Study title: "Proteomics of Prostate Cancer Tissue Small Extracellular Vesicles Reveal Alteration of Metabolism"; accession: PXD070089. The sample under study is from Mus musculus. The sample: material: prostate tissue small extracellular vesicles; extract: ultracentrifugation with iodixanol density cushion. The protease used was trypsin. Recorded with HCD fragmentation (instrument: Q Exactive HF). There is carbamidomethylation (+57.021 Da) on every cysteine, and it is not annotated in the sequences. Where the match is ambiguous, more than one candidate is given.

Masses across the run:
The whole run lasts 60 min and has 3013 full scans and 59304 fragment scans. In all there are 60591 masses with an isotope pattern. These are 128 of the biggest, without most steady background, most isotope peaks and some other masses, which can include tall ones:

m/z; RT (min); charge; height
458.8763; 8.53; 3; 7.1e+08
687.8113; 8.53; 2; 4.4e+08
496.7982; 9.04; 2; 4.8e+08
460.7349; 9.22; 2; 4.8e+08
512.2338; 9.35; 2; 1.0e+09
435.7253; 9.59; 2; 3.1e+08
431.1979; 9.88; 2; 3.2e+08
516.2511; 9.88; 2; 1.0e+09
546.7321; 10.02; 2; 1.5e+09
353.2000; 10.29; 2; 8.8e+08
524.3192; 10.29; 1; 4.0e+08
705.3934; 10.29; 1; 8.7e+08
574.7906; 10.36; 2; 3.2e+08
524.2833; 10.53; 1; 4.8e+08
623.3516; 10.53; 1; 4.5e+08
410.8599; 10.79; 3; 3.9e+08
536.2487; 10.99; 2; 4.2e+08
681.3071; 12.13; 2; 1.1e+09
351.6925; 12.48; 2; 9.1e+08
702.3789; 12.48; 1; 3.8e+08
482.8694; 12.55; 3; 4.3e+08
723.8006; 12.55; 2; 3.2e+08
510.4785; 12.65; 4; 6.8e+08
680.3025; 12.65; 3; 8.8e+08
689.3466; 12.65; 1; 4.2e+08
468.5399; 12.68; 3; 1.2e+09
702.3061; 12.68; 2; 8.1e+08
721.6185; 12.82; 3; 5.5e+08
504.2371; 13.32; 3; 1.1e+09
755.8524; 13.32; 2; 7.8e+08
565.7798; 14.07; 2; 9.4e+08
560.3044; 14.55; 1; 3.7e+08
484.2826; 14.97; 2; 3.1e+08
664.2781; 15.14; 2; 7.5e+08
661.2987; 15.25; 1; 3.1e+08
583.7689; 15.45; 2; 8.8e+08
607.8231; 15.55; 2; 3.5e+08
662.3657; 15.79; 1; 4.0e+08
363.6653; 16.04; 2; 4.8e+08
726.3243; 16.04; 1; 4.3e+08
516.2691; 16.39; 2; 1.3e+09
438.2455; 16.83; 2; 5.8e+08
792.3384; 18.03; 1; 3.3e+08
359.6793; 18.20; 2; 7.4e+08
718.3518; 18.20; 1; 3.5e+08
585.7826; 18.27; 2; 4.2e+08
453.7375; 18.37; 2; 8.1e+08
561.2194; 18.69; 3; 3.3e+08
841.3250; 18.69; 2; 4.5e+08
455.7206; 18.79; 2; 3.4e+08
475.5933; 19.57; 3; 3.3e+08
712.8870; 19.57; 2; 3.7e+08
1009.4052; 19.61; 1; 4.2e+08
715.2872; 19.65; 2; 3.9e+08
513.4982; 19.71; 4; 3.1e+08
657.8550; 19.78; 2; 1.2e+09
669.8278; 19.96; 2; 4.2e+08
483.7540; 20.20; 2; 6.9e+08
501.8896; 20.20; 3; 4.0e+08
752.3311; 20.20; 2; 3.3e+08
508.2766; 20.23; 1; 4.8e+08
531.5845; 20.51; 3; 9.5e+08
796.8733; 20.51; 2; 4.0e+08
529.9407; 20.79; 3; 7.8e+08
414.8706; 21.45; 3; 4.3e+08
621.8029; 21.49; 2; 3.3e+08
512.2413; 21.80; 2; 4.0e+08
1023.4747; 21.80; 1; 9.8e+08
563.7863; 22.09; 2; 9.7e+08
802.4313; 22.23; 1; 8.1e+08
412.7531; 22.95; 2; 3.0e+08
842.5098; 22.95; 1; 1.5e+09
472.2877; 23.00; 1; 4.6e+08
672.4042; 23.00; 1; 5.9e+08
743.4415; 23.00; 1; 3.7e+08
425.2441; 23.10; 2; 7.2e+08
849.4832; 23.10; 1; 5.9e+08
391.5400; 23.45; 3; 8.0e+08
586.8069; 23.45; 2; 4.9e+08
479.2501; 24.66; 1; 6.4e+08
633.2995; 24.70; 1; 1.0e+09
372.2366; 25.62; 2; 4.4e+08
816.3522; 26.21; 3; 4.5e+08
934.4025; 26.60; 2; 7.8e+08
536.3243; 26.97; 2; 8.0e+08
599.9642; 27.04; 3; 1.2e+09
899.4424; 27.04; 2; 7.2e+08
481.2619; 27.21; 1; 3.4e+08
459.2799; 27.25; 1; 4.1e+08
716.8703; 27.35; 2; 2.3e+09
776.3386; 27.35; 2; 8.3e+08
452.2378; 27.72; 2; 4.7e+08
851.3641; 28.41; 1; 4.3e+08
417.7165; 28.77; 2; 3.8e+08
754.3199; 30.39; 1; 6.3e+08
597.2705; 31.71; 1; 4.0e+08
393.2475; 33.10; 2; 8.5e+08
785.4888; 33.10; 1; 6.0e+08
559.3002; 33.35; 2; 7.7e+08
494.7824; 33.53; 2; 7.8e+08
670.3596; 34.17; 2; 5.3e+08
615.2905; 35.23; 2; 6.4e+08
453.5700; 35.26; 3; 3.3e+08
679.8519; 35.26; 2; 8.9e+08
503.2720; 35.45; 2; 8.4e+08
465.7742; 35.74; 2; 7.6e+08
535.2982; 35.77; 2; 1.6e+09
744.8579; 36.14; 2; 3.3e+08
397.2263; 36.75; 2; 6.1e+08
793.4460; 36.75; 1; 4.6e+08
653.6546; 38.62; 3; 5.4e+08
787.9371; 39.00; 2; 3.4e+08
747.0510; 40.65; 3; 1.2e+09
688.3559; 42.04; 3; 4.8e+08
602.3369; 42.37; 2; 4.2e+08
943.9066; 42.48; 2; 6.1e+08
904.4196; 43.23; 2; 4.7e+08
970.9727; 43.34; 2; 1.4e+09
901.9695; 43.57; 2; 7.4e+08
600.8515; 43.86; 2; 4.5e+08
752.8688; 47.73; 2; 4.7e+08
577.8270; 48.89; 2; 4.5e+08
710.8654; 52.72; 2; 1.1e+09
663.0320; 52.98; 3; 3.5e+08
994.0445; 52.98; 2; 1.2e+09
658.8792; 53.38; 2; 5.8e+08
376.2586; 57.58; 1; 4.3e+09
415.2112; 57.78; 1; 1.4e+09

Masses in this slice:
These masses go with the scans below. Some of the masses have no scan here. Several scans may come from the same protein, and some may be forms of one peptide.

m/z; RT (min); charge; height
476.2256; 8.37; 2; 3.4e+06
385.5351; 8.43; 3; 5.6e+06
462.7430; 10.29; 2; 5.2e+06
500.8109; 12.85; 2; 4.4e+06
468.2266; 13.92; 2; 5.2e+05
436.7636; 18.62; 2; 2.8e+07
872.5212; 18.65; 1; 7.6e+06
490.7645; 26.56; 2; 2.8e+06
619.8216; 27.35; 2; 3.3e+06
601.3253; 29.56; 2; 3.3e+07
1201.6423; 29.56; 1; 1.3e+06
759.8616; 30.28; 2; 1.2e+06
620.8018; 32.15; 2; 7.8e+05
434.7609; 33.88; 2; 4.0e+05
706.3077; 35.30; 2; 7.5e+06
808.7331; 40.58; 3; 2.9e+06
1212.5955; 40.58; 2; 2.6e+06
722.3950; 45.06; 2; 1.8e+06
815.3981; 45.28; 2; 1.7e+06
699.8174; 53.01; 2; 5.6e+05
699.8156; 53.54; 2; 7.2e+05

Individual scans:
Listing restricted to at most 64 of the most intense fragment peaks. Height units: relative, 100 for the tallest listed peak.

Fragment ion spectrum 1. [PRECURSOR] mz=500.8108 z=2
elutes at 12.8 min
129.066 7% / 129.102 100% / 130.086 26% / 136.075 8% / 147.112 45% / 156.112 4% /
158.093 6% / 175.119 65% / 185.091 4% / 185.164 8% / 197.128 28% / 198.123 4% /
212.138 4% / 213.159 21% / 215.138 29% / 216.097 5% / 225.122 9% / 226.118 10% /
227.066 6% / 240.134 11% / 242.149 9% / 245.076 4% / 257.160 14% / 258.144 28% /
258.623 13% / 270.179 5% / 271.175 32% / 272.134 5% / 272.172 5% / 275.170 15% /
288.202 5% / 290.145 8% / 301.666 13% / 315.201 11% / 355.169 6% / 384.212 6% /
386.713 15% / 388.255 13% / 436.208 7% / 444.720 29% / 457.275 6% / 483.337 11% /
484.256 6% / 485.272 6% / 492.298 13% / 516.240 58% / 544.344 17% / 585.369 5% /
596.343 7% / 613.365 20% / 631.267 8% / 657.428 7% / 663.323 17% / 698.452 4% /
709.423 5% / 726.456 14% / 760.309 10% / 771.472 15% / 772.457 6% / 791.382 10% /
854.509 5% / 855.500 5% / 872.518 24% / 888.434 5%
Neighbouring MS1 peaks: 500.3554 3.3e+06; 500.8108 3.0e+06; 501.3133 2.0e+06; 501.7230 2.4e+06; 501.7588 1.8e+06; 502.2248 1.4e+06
Peak assignments: y(1)-H2O at 129.102 | y(1)-NH3 at 130.086 | y(1) at 147.112 | b(2)-H2O at 212.138 | y(2)-H2O at 257.160 | y(2)-NH3 at 258.144 | int LGV at 270.179 | y(2) at 275.170 | y(3) at 388.255 | b(4) at 457.275 | precursor-NH3++ at 492.298 | y(5) at 544.344 | a(6) at 585.369 | b(6)-NH3 at 596.343 | b(6) at 613.365 | y(6) at 657.428 | a(7) at 698.452 | b(7)-NH3 at 709.423 | b(7) at 726.456 | y(7) at 771.472 | b(8) at 854.509 | y(8)-NH3 at 855.500 | y(8) at 872.518
Putative IDs:
1) KTNLGVIQK	0.99

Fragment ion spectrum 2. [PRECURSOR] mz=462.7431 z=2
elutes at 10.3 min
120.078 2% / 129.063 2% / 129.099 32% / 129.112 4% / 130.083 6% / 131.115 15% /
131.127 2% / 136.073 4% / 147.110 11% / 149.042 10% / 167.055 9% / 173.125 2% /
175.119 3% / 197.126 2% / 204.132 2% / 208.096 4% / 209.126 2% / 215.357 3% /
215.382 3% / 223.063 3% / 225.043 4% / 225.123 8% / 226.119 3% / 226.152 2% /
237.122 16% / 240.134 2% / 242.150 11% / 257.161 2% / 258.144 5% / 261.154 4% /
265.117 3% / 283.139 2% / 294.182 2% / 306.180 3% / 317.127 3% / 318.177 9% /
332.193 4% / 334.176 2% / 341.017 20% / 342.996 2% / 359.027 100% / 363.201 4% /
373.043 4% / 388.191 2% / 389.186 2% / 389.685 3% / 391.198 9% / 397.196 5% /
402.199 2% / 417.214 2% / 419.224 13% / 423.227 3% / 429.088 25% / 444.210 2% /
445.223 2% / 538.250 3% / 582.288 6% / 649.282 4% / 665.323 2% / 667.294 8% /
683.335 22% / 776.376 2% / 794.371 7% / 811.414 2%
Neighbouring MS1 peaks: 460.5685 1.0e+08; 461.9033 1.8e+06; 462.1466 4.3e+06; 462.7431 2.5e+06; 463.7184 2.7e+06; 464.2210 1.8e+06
Peak assignments: b(2)-NH3 at 225.123 | b(2) at 242.150 | y(2) at 261.154 | y(3) at 318.177 | y(7)-H2O++ at 397.196 | y(4)-NH3 at 402.199 | y(4) at 419.224 | y(5) at 582.288 | y(6)-H2O at 665.323 | y(6) at 683.335 | y(7)-NH3 at 794.371
Putative IDs:
1) LQTYTGNK	0.99

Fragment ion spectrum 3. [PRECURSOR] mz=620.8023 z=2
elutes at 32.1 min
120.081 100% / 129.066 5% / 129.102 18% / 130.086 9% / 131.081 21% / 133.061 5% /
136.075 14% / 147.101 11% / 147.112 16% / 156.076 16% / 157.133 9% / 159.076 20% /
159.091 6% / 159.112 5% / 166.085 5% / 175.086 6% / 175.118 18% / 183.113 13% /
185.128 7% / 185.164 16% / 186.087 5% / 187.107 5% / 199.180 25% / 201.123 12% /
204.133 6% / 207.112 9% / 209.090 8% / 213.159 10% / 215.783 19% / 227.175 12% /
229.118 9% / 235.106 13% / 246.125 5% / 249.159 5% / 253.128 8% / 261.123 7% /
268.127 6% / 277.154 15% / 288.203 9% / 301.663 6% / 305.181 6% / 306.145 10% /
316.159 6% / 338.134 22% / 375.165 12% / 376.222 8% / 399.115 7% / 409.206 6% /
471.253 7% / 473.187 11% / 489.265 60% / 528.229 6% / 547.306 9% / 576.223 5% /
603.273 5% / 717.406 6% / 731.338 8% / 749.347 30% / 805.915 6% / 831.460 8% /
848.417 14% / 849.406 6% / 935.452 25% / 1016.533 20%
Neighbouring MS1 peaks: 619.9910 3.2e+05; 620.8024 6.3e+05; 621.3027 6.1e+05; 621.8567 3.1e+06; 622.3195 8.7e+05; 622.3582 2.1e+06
Peak assignments: immonium F at 120.081 | y(1)-H2O at 129.102 | y(1)-NH3 at 130.086 | a(2) at 131.081 | y(1) at 147.112 | b(2) at 159.076 | y(2)-NH3 at 187.107 | int VE-CO at 201.123 | y(2) at 204.133 | int FS-CO at 207.112 | int VE at 229.118 | int FS at 235.106 | y(3) at 305.181 | b(3) at 306.145 | b(4)-H2O at 375.165 | y(5)-H2O at 471.253 | y(5) at 489.265 | b(6)-H2O at 603.273 | y(7)-H2O at 731.338 | y(7) at 749.347 | y(8) at 848.417 | y(9) at 935.452
Putative IDs:
1) SAFSVEMPSTGK	0.90

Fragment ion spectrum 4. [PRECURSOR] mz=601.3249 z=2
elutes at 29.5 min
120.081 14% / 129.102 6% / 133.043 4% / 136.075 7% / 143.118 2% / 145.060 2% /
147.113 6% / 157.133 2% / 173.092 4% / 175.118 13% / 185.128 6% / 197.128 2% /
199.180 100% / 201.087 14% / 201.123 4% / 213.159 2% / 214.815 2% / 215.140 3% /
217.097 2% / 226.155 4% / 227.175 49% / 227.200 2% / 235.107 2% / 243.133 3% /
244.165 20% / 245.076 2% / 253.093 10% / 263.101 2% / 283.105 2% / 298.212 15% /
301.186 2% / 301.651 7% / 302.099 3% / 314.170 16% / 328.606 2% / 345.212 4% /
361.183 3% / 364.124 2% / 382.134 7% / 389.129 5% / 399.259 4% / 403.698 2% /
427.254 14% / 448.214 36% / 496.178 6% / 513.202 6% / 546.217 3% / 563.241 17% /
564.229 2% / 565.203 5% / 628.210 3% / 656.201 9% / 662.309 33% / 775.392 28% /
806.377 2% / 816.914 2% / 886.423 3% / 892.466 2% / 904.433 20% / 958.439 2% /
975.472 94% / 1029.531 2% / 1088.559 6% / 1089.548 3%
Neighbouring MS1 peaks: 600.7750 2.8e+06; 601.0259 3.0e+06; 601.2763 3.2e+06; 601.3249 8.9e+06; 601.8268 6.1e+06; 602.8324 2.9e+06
Peak assignments: int SG at 145.060 | int IA-CO at 157.133 | int AE-CO at 173.092 | y(1) at 175.118 | int IA at 185.128 | a(2) at 199.180 | int AE at 201.087 | int IV at 213.159 | int EI-CO at 215.140 | b(2) at 227.175 | int EI at 243.133 | b(3) at 298.212 | int IAE at 314.170 | y(3) at 361.183 | int DSGE at 389.129 | a(4) at 399.259 | b(4) at 427.254 | y(4) at 448.214 | y(5)-NH3 at 546.217 | y(5) at 563.241 | y(6) at 662.309 | y(7) at 775.392 | y(8)-H2O at 886.423 | y(8) at 904.433 | y(9)-NH3 at 958.439 | y(9) at 975.472 | y(10) at 1088.559
Putative IDs:
1) IIAEIVDSGER	0.99

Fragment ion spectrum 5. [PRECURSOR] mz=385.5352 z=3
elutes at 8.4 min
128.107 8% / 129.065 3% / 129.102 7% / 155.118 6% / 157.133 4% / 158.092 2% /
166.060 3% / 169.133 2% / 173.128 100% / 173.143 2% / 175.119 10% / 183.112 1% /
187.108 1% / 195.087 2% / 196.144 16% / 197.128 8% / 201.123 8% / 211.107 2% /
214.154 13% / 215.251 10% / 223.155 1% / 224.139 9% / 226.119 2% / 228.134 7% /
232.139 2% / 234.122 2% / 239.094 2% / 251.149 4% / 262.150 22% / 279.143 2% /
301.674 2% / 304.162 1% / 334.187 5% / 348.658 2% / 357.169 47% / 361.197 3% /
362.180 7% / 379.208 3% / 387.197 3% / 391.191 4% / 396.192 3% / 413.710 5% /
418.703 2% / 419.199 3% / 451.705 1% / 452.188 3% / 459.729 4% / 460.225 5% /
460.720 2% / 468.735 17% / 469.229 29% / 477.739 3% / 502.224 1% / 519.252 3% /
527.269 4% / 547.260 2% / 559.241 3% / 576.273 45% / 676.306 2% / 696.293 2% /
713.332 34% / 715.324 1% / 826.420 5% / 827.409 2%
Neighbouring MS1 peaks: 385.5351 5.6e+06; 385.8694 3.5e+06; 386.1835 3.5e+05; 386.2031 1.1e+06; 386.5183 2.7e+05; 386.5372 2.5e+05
Peak assignments: y(1)-NH3 at 158.092 | a(2) at 173.128 | y(1) at 175.119 | b(2)-H2O at 183.112 | int HG at 195.087 | b(2) at 201.123 | int IH-CO at 223.155 | int VQ at 228.134 | int IH at 251.149 | y(2) at 262.150 | y(6)-NH3++ at 348.658 | y(6)++ at 357.169 | int QIH at 379.208 | y(3) at 391.191 | y(7)++ at 413.710 | int HGQE at 452.188 | y(8)-H2O++ at 468.735 | y(8)-NH3++ at 469.229 | y(8)++ at 477.739 | y(4)-NH3 at 502.224 | y(4) at 519.252 | y(9)++ at 527.269 | y(5)-NH3 at 559.241 | y(5) at 576.273 | y(6) at 713.332 | y(7) at 826.420
Putative IDs:
1) TVQIHGQESR	0.99

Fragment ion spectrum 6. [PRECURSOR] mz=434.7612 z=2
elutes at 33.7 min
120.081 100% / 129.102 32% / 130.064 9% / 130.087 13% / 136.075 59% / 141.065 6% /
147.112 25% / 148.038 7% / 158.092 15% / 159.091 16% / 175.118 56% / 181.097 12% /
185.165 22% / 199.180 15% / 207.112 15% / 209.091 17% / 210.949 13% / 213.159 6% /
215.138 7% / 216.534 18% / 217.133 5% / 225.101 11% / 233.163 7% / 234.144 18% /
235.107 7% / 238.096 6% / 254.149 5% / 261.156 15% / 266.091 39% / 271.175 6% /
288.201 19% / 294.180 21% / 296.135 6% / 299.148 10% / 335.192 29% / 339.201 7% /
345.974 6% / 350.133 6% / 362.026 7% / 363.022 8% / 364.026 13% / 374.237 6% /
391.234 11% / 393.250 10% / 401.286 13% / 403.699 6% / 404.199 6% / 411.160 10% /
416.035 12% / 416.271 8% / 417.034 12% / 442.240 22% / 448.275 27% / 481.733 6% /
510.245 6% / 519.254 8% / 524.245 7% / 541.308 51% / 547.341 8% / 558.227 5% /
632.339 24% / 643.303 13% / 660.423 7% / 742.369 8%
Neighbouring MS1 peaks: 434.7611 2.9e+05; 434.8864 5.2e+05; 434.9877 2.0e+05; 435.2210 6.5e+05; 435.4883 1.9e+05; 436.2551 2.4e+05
Peak assignments: y(1)-H2O at 129.102 | y(1)-NH3 at 130.087 | y(1) at 147.112 | a(2) at 181.097 | b(2) at 209.091 | y(2) at 234.144 | a(3) at 294.180 | y(3) at 335.192 | y(4) at 448.275 | y(5) at 547.341 | y(6) at 660.423
Putative IDs:
1) (pyro)-QPLVITSK	0.99

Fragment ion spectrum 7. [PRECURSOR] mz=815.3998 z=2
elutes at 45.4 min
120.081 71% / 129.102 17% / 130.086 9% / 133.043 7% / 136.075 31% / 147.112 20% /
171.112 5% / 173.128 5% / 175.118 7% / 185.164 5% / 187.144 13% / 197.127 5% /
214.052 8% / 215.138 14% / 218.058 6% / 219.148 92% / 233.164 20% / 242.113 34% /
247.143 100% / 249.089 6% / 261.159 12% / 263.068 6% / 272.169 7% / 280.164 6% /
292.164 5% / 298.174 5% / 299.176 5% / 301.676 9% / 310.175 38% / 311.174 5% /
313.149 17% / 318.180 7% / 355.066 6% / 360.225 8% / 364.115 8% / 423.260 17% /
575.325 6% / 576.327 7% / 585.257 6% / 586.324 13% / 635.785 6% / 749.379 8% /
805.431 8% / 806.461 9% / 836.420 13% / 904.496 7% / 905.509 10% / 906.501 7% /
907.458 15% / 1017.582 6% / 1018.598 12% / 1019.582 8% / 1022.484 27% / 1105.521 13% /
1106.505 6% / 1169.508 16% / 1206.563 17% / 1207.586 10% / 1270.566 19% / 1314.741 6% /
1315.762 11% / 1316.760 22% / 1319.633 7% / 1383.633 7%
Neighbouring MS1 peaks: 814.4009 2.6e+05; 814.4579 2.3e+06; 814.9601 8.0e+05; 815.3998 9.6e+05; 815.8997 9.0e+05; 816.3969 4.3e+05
Peak assignments: immonium F at 120.081 | y(1)-H2O at 129.102 | y(1)-NH3 at 130.086 | immonium Y at 136.075 | y(1) at 147.112 | int LT-CO at 187.144 | int LT-H2O at 197.127 | int LT at 215.138 | a(2) at 219.148 | int FL-CO at 233.164 | b(2) at 247.143 | int TM(ox) at 249.089 | int FL at 261.159 | int M(ox)D at 263.068 | y(2)-H2O at 292.164 | y(2) at 310.175 | b(3) at 360.225 | int TM(ox)D at 364.115 | y(3) at 423.260 | y(9)++ at 585.257 | y(4) at 586.324 | y(10)++ at 635.785 | y(5) at 749.379 | y(6) at 836.420 | y(7) at 907.458 | y(8) at 1022.484 | y(9)-CH4SO at 1105.521 | y(9) at 1169.508 | y(10)-CH4SO at 1206.563 | y(10) at 1270.566 | y(11) at 1383.633
Putative IDs:
1) VFLTM(ox)DASYYIYK	0.99

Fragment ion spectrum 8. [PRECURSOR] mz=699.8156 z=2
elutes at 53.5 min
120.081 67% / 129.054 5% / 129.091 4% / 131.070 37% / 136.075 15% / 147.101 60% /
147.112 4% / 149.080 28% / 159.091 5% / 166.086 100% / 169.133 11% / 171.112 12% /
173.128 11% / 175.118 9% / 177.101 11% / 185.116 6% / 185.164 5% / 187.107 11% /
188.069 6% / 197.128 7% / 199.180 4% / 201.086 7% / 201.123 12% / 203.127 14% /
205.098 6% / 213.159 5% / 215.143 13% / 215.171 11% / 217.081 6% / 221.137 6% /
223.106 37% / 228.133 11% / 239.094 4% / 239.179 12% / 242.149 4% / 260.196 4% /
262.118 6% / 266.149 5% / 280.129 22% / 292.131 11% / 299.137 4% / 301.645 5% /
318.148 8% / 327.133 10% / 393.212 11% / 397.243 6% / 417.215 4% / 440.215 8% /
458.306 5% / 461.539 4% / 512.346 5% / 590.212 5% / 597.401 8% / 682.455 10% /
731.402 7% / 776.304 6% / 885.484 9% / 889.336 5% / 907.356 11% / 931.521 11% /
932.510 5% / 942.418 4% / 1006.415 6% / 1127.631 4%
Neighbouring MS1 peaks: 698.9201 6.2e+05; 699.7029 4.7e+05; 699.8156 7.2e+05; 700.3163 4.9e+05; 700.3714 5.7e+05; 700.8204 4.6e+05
Peak assignments: immonium F at 120.081 | y(1) at 166.086 | b(2) at 171.112 | y(2)-H2O at 205.098 | y(2) at 223.106 | int IGG at 228.133 | y(3)-H2O at 262.118 | y(3) at 280.129 | b(3) at 318.148 | y(4) at 393.212 | b(4) at 417.215 | b(7) at 776.304 | b(8)-H2O at 889.336 | b(8) at 907.356 | b(9)-CH4SO at 942.418 | b(9) at 1006.415
Putative IDs:
1) LGM(ox)VDDEMVIGGF	0.99

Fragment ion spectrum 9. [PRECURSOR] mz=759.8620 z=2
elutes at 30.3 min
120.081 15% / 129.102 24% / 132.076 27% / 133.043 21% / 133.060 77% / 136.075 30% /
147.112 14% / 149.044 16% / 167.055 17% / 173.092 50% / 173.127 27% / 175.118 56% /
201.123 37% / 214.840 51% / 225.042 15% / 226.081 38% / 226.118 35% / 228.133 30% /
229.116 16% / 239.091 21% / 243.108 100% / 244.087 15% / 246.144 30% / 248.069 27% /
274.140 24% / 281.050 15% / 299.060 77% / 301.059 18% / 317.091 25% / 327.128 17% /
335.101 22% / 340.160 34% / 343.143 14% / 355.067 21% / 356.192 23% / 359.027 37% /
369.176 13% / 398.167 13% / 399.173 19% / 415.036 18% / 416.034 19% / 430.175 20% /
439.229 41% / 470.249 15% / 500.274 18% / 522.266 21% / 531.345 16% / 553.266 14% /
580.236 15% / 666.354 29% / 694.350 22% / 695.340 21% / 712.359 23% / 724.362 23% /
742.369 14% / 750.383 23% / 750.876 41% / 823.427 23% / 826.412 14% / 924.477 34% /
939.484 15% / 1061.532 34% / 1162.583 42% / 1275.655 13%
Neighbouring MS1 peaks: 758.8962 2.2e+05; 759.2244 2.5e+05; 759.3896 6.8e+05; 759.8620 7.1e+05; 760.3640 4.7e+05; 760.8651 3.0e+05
Peak assignments: immonium C(cam) at 133.043 | y(1) at 133.060 | b(2) at 173.092 | y(2)-H2O at 228.133 | y(2)-NH3 at 229.116 | y(2) at 246.144 | b(3) at 274.140 | y(5) at 580.236 | b(7)-H2O at 694.350 | b(7)-NH3 at 695.340 | b(7) at 712.359 | b(8) at 826.412 | b(9) at 939.484
Putative IDs:
1) TATPQNVNISCSLN	0.99

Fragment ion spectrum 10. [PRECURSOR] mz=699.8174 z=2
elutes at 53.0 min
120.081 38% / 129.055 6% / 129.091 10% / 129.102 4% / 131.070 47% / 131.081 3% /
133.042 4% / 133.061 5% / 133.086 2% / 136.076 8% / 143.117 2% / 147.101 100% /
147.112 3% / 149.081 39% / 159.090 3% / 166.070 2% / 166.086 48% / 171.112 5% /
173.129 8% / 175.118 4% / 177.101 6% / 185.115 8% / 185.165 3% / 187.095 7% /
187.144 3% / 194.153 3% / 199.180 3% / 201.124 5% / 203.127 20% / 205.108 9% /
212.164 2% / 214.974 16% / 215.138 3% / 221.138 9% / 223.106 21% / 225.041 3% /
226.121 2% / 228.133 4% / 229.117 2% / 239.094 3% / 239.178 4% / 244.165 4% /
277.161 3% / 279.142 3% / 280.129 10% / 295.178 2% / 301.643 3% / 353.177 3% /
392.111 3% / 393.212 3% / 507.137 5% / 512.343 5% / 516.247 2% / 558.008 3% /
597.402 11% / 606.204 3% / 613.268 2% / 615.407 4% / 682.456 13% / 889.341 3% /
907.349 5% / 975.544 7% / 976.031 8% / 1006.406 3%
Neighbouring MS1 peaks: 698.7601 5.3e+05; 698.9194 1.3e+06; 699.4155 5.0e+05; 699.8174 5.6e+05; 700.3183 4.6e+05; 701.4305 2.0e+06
Same precursor as scan 8 and at about the same time. A modification may sit on another residue here, which would move the fragments between the two sites. Recurring here: scan 8's b(2), b(8), y(1), y(2), y(3) and y(4).
Peak assignments: immonium F at 120.081 | a(2) at 143.117 | y(1) at 166.086 | b(2) at 171.112 | y(2) at 223.106 | int IGG at 228.133 | y(3) at 280.129 | int DEM(ox) at 392.111 | y(4) at 393.212 | int DDEM(ox) at 507.137 | b(5) at 516.247 | b(6)-H2O at 613.268 | b(8)-H2O at 889.341 | b(8) at 907.349
Putative IDs:
1) LGMVDDEM(ox)VIGGF	0.98

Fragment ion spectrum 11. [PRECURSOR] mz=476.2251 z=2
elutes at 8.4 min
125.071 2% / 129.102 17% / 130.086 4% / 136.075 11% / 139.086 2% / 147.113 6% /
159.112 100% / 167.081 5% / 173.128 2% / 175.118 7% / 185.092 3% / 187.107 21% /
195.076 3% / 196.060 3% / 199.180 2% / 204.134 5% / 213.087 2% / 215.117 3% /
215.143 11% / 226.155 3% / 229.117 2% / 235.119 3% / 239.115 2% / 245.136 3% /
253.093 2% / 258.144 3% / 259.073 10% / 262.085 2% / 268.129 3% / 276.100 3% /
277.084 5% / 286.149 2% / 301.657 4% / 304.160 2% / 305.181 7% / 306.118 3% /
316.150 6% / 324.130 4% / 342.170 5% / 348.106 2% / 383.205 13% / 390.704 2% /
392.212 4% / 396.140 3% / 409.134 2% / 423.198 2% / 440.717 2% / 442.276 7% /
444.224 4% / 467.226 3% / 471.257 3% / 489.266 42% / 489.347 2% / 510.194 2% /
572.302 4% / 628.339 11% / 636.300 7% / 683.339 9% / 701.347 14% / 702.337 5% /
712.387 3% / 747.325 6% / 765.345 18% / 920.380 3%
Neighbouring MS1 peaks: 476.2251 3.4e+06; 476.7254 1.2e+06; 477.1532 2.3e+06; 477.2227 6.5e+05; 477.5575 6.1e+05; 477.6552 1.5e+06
Compared with scan 3, this peptide measures about 289.15 Da lighter. The peaks in common include that scan's y(1), y(2), y(3) and y(5).
Peak assignments: y(1)-H2O at 129.102 | y(1)-NH3 at 130.086 | y(1) at 147.113 | a(2) at 159.112 | int PS-H2O at 167.081 | int PS at 185.092 | b(2) at 187.107 | y(2) at 204.134 | int VE at 229.117 | y(5)++ at 245.136 | int EM(ox)-H2O at 259.073 | int EM(ox) at 277.084 | y(3) at 305.181 | b(3) at 316.150 | y(4) at 392.212 | precursor-CH4SO++ at 444.224 | y(5)-H2O at 471.257 | y(5) at 489.266 | y(6)-CH4SO at 572.302 | y(6) at 636.300 | y(7)-CH4SO at 701.347 | y(7)-H2O at 747.325 | y(7) at 765.345
Putative IDs:
1) SVEM(ox)PSTGK	0.99

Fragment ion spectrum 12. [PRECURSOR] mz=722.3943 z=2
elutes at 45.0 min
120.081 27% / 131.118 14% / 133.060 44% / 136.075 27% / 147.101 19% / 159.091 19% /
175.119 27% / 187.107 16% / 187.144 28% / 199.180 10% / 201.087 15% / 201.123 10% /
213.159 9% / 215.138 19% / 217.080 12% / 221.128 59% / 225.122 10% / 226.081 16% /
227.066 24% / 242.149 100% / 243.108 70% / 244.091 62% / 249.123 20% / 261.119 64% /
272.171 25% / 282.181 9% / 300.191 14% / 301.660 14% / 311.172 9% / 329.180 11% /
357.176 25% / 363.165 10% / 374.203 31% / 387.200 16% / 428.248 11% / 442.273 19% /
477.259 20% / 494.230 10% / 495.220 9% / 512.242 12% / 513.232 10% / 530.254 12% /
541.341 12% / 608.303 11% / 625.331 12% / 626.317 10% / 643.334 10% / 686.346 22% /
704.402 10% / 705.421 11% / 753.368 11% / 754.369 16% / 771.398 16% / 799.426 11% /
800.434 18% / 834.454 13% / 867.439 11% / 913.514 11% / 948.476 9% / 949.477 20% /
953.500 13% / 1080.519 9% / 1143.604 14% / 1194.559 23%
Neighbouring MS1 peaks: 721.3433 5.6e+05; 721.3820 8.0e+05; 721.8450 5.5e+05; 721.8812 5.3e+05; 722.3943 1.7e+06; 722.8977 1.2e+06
Peak assignments: y(1) at 133.060 | a(2) at 187.144 | b(2) at 215.138 | y(2)-H2O at 243.108 | y(2)-NH3 at 244.091 | y(2) at 261.119 | int ISV-H2O at 282.181 | int ISV at 300.191 | b(3)-H2O at 311.172 | b(3) at 329.180 | y(3)-NH3 at 357.176 | y(3) at 374.203 | int QISV at 428.248 | b(5)-H2O at 512.242 | b(5)-NH3 at 513.232 | b(5) at 530.254 | b(6)-H2O at 625.331 | b(6)-NH3 at 626.317 | b(6) at 643.334 | b(7)-NH3 at 754.369 | b(7) at 771.398 | b(9)-H2O at 953.500
Putative IDs:
1) TLNNSLQISVLQN	0.99

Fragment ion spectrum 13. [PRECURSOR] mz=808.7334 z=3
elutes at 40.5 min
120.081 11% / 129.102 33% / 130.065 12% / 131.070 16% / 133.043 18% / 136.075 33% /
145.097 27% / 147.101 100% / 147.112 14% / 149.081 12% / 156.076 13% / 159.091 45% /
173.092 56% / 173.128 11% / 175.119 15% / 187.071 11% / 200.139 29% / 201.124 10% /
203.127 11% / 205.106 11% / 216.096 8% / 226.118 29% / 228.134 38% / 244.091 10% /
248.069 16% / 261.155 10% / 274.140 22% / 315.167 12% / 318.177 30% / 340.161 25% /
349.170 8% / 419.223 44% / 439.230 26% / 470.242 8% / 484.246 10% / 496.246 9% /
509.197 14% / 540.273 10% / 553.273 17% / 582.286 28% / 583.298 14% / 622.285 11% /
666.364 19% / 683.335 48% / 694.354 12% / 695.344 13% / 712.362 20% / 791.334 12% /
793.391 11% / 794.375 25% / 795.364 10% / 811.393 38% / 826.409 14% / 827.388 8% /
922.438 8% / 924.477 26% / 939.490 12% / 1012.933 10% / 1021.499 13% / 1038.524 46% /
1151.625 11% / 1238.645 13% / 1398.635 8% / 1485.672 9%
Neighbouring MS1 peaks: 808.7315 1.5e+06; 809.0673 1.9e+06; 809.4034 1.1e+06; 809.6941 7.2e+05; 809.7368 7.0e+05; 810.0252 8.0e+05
Compared with scan 9, the neutral mass is about 905.47 Da heavier. Recurring here: that scan's b(2), b(3), b(7), b(8) and b(9). Shifted by that mass: scan 9's y(1) to 1038.524 (y(9) here).
Peak assignments: y(1)-H2O at 129.102 | immonium C(cam) at 133.043 | immonium Y at 136.075 | a(2) at 145.097 | y(1) at 147.112 | b(2) at 173.092 | int IS-CO at 173.128 | int NI-CO at 200.139 | int IS at 201.124 | int PQ at 226.118 | int NI at 228.134 | int SC at 248.069 | y(2) at 261.155 | b(3) at 274.140 | int NIS at 315.167 | y(3) at 318.177 | int PQN at 340.161 | y(4) at 419.223 | int PQNV at 439.230 | int PQNVN at 553.273 | y(5) at 582.286 | y(6) at 683.335 | b(7)-H2O at 694.354 | b(7)-NH3 at 695.344 | b(7) at 712.362 | y(7)-H2O at 793.391 | y(7)-NH3 at 794.375 | y(7) at 811.393 | b(8) at 826.409 | y(8) at 924.477 | b(9) at 939.490 | y(9)-NH3 at 1021.499 | y(9) at 1038.524 | y(11) at 1238.645
Putative IDs:
1) TATPQNVNISCSLNLQTYTGNK	0.99

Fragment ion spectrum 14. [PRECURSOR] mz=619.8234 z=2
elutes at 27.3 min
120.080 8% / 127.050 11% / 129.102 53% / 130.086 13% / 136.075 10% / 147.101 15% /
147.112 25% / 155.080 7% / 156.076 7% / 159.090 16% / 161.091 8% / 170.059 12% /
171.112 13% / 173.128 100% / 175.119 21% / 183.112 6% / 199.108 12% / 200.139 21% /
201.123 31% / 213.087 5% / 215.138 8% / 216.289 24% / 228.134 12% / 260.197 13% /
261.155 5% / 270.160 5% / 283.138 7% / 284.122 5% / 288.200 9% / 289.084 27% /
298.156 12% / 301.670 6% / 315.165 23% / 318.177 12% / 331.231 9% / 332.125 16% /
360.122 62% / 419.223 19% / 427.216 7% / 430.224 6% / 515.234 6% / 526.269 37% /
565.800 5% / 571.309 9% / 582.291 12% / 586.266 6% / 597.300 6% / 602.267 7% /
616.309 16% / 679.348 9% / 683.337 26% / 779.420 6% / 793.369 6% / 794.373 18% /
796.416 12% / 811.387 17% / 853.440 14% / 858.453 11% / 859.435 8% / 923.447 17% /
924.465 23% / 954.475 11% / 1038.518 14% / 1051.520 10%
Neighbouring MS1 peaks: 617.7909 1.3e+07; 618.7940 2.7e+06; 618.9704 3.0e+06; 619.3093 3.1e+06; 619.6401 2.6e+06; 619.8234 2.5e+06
Against scan 2, this peptide measures about 314.16 Da heavier. The peaks in common include scan 2's y(2), y(3), y(4), y(5) and y(6).
Peak assignments: y(1)-H2O at 129.102 | y(1)-NH3 at 130.086 | immonium Y at 136.075 | y(1) at 147.112 | a(2) at 173.128 | b(2)-H2O at 183.112 | b(2) at 201.123 | y(2) at 261.155 | b(3) at 315.165 | y(3) at 318.177 | y(4) at 419.223 | y(5) at 582.291 | y(6) at 683.337 | y(7)-NH3 at 794.373 | y(7) at 811.387 | y(9) at 1038.518
Putative IDs:
1) SLNLQTYTGNK	0.99

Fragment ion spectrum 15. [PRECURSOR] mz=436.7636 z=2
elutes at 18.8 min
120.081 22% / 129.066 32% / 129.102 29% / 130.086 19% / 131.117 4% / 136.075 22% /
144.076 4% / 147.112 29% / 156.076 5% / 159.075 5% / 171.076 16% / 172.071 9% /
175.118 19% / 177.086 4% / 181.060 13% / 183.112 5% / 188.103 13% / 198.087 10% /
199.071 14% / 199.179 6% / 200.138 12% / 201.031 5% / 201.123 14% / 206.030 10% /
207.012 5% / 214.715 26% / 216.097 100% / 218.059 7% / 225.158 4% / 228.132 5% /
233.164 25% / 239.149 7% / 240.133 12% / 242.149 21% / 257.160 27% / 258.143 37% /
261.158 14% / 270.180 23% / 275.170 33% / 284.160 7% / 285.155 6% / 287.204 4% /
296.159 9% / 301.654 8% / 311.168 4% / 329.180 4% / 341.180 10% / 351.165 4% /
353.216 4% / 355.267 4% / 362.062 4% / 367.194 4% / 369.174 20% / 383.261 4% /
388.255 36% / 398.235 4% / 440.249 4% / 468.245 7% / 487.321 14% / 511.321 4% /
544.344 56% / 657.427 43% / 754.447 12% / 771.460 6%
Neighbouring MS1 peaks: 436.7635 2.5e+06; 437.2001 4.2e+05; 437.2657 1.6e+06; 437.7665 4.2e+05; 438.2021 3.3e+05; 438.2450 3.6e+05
Relative to scan 1, this peptide measures about 128.09 Da lighter. Recurring here: scan 1's y(1), y(2), y(3), y(5) and y(6). Shifted by that mass: that scan's b(4) to 329.180 (b(3) here).
Peak assignments: y(1)-H2O at 129.102 | y(1)-NH3 at 130.086 | y(1) at 147.112 | a(2) at 188.103 | b(2)-H2O at 198.087 | b(2)-NH3 at 199.071 | int NL-CO at 200.138 | b(2) at 216.097 | int NL at 228.132 | int IQ at 242.149 | y(2)-H2O at 257.160 | y(2)-NH3 at 258.143 | int LGV at 270.180 | y(2) at 275.170 | int NLG at 285.155 | b(3)-H2O at 311.168 | b(3) at 329.180 | b(4)-NH3 at 369.174 | int LGVI at 383.261 | y(3) at 388.255 | int GVIQ at 398.235 | b(5)-NH3 at 468.245 | y(4) at 487.321 | y(5) at 544.344 | y(6) at 657.427 | y(7)-NH3 at 754.447
Putative IDs:
1) TNLGVIQK	0.99

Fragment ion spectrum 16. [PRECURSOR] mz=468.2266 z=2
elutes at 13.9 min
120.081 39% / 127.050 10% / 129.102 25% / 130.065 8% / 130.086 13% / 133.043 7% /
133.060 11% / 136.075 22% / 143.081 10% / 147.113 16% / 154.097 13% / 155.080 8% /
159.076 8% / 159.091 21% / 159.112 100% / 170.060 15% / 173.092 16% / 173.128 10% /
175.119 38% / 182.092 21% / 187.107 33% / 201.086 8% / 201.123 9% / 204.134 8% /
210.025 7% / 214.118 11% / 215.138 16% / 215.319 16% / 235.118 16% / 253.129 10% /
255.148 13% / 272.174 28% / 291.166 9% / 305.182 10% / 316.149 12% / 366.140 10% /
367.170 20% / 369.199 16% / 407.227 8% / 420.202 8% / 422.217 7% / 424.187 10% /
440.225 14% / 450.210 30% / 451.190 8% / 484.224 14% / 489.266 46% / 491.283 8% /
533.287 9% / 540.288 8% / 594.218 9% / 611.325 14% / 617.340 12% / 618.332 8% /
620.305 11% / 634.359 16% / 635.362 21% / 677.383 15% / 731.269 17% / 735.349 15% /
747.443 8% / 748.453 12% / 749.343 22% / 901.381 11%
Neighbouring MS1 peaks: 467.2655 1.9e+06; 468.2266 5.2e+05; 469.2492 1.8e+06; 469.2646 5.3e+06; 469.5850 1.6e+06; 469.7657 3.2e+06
Against scan 11, this peptide measures about 16.00 Da lighter. Shared peaks include that scan's b(2), b(3), y(1), y(2), y(3) and y(5). Shifted by that mass: that scan's y(6) to 620.305, y(7) to 749.343.
Peak assignments: y(1)-H2O at 129.102 | y(1)-NH3 at 130.086 | y(1) at 147.113 | a(2) at 159.112 | b(2) at 187.107 | y(2) at 204.134 | y(3) at 305.182 | b(3) at 316.149 | y(5) at 489.266 | y(6) at 620.305 | y(7) at 749.343
Putative IDs:
1) SVEMPSTGK	0.90

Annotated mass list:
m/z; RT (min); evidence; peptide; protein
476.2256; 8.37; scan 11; SVEM(ox)PSTGK; Tgm4
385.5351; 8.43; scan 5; TVQIHGQESR; Tgm4
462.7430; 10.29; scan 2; LQTYTGNK; Tgm4
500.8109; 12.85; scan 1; KTNLGVIQK; Tgm4
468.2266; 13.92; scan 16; SVEMPSTGK; Tgm4
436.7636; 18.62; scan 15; TNLGVIQK; Tgm4
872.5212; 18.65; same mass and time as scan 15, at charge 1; TNLGVIQK; Tgm4
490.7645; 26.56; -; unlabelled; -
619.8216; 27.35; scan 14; SLNLQTYTGNK; Tgm4
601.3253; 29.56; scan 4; IIAEIVDSGER; Tgm4
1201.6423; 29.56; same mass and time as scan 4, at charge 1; IIAEIVDSGER; Tgm4
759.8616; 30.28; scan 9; TATPQNVNISCSLN; Tgm4
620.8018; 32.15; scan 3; SAFSVEMPSTGK; Tgm4
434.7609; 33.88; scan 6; (pyro)-QPLVITSK; Tgm4
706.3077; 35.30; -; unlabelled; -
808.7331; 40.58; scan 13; TATPQNVNISCSLNLQTYTGNK; Tgm4
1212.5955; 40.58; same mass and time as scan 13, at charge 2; TATPQNVNISCSLNLQTYTGNK; Tgm4
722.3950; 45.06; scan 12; TLNNSLQISVLQN; Tgm4
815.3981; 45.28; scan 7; VFLTM(ox)DASYYIYK; Tgm4
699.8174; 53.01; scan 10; LGMVDDEM(ox)VIGGF; Tgm4
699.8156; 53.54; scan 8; LGM(ox)VDDEMVIGGF; Tgm4

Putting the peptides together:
- Scans 1, 2, 3, 4, 5, 6, 7, 8, 9, 10, 11, 12, 13, 14, 15 and 16: 14 peptides of Protein-glutamine gamma-glutamyltransferase 4 (Tgm4, Q8BZH1). These scans cover residues 454-466, 484-561, 573-584 and 587-594 of its 670 residues.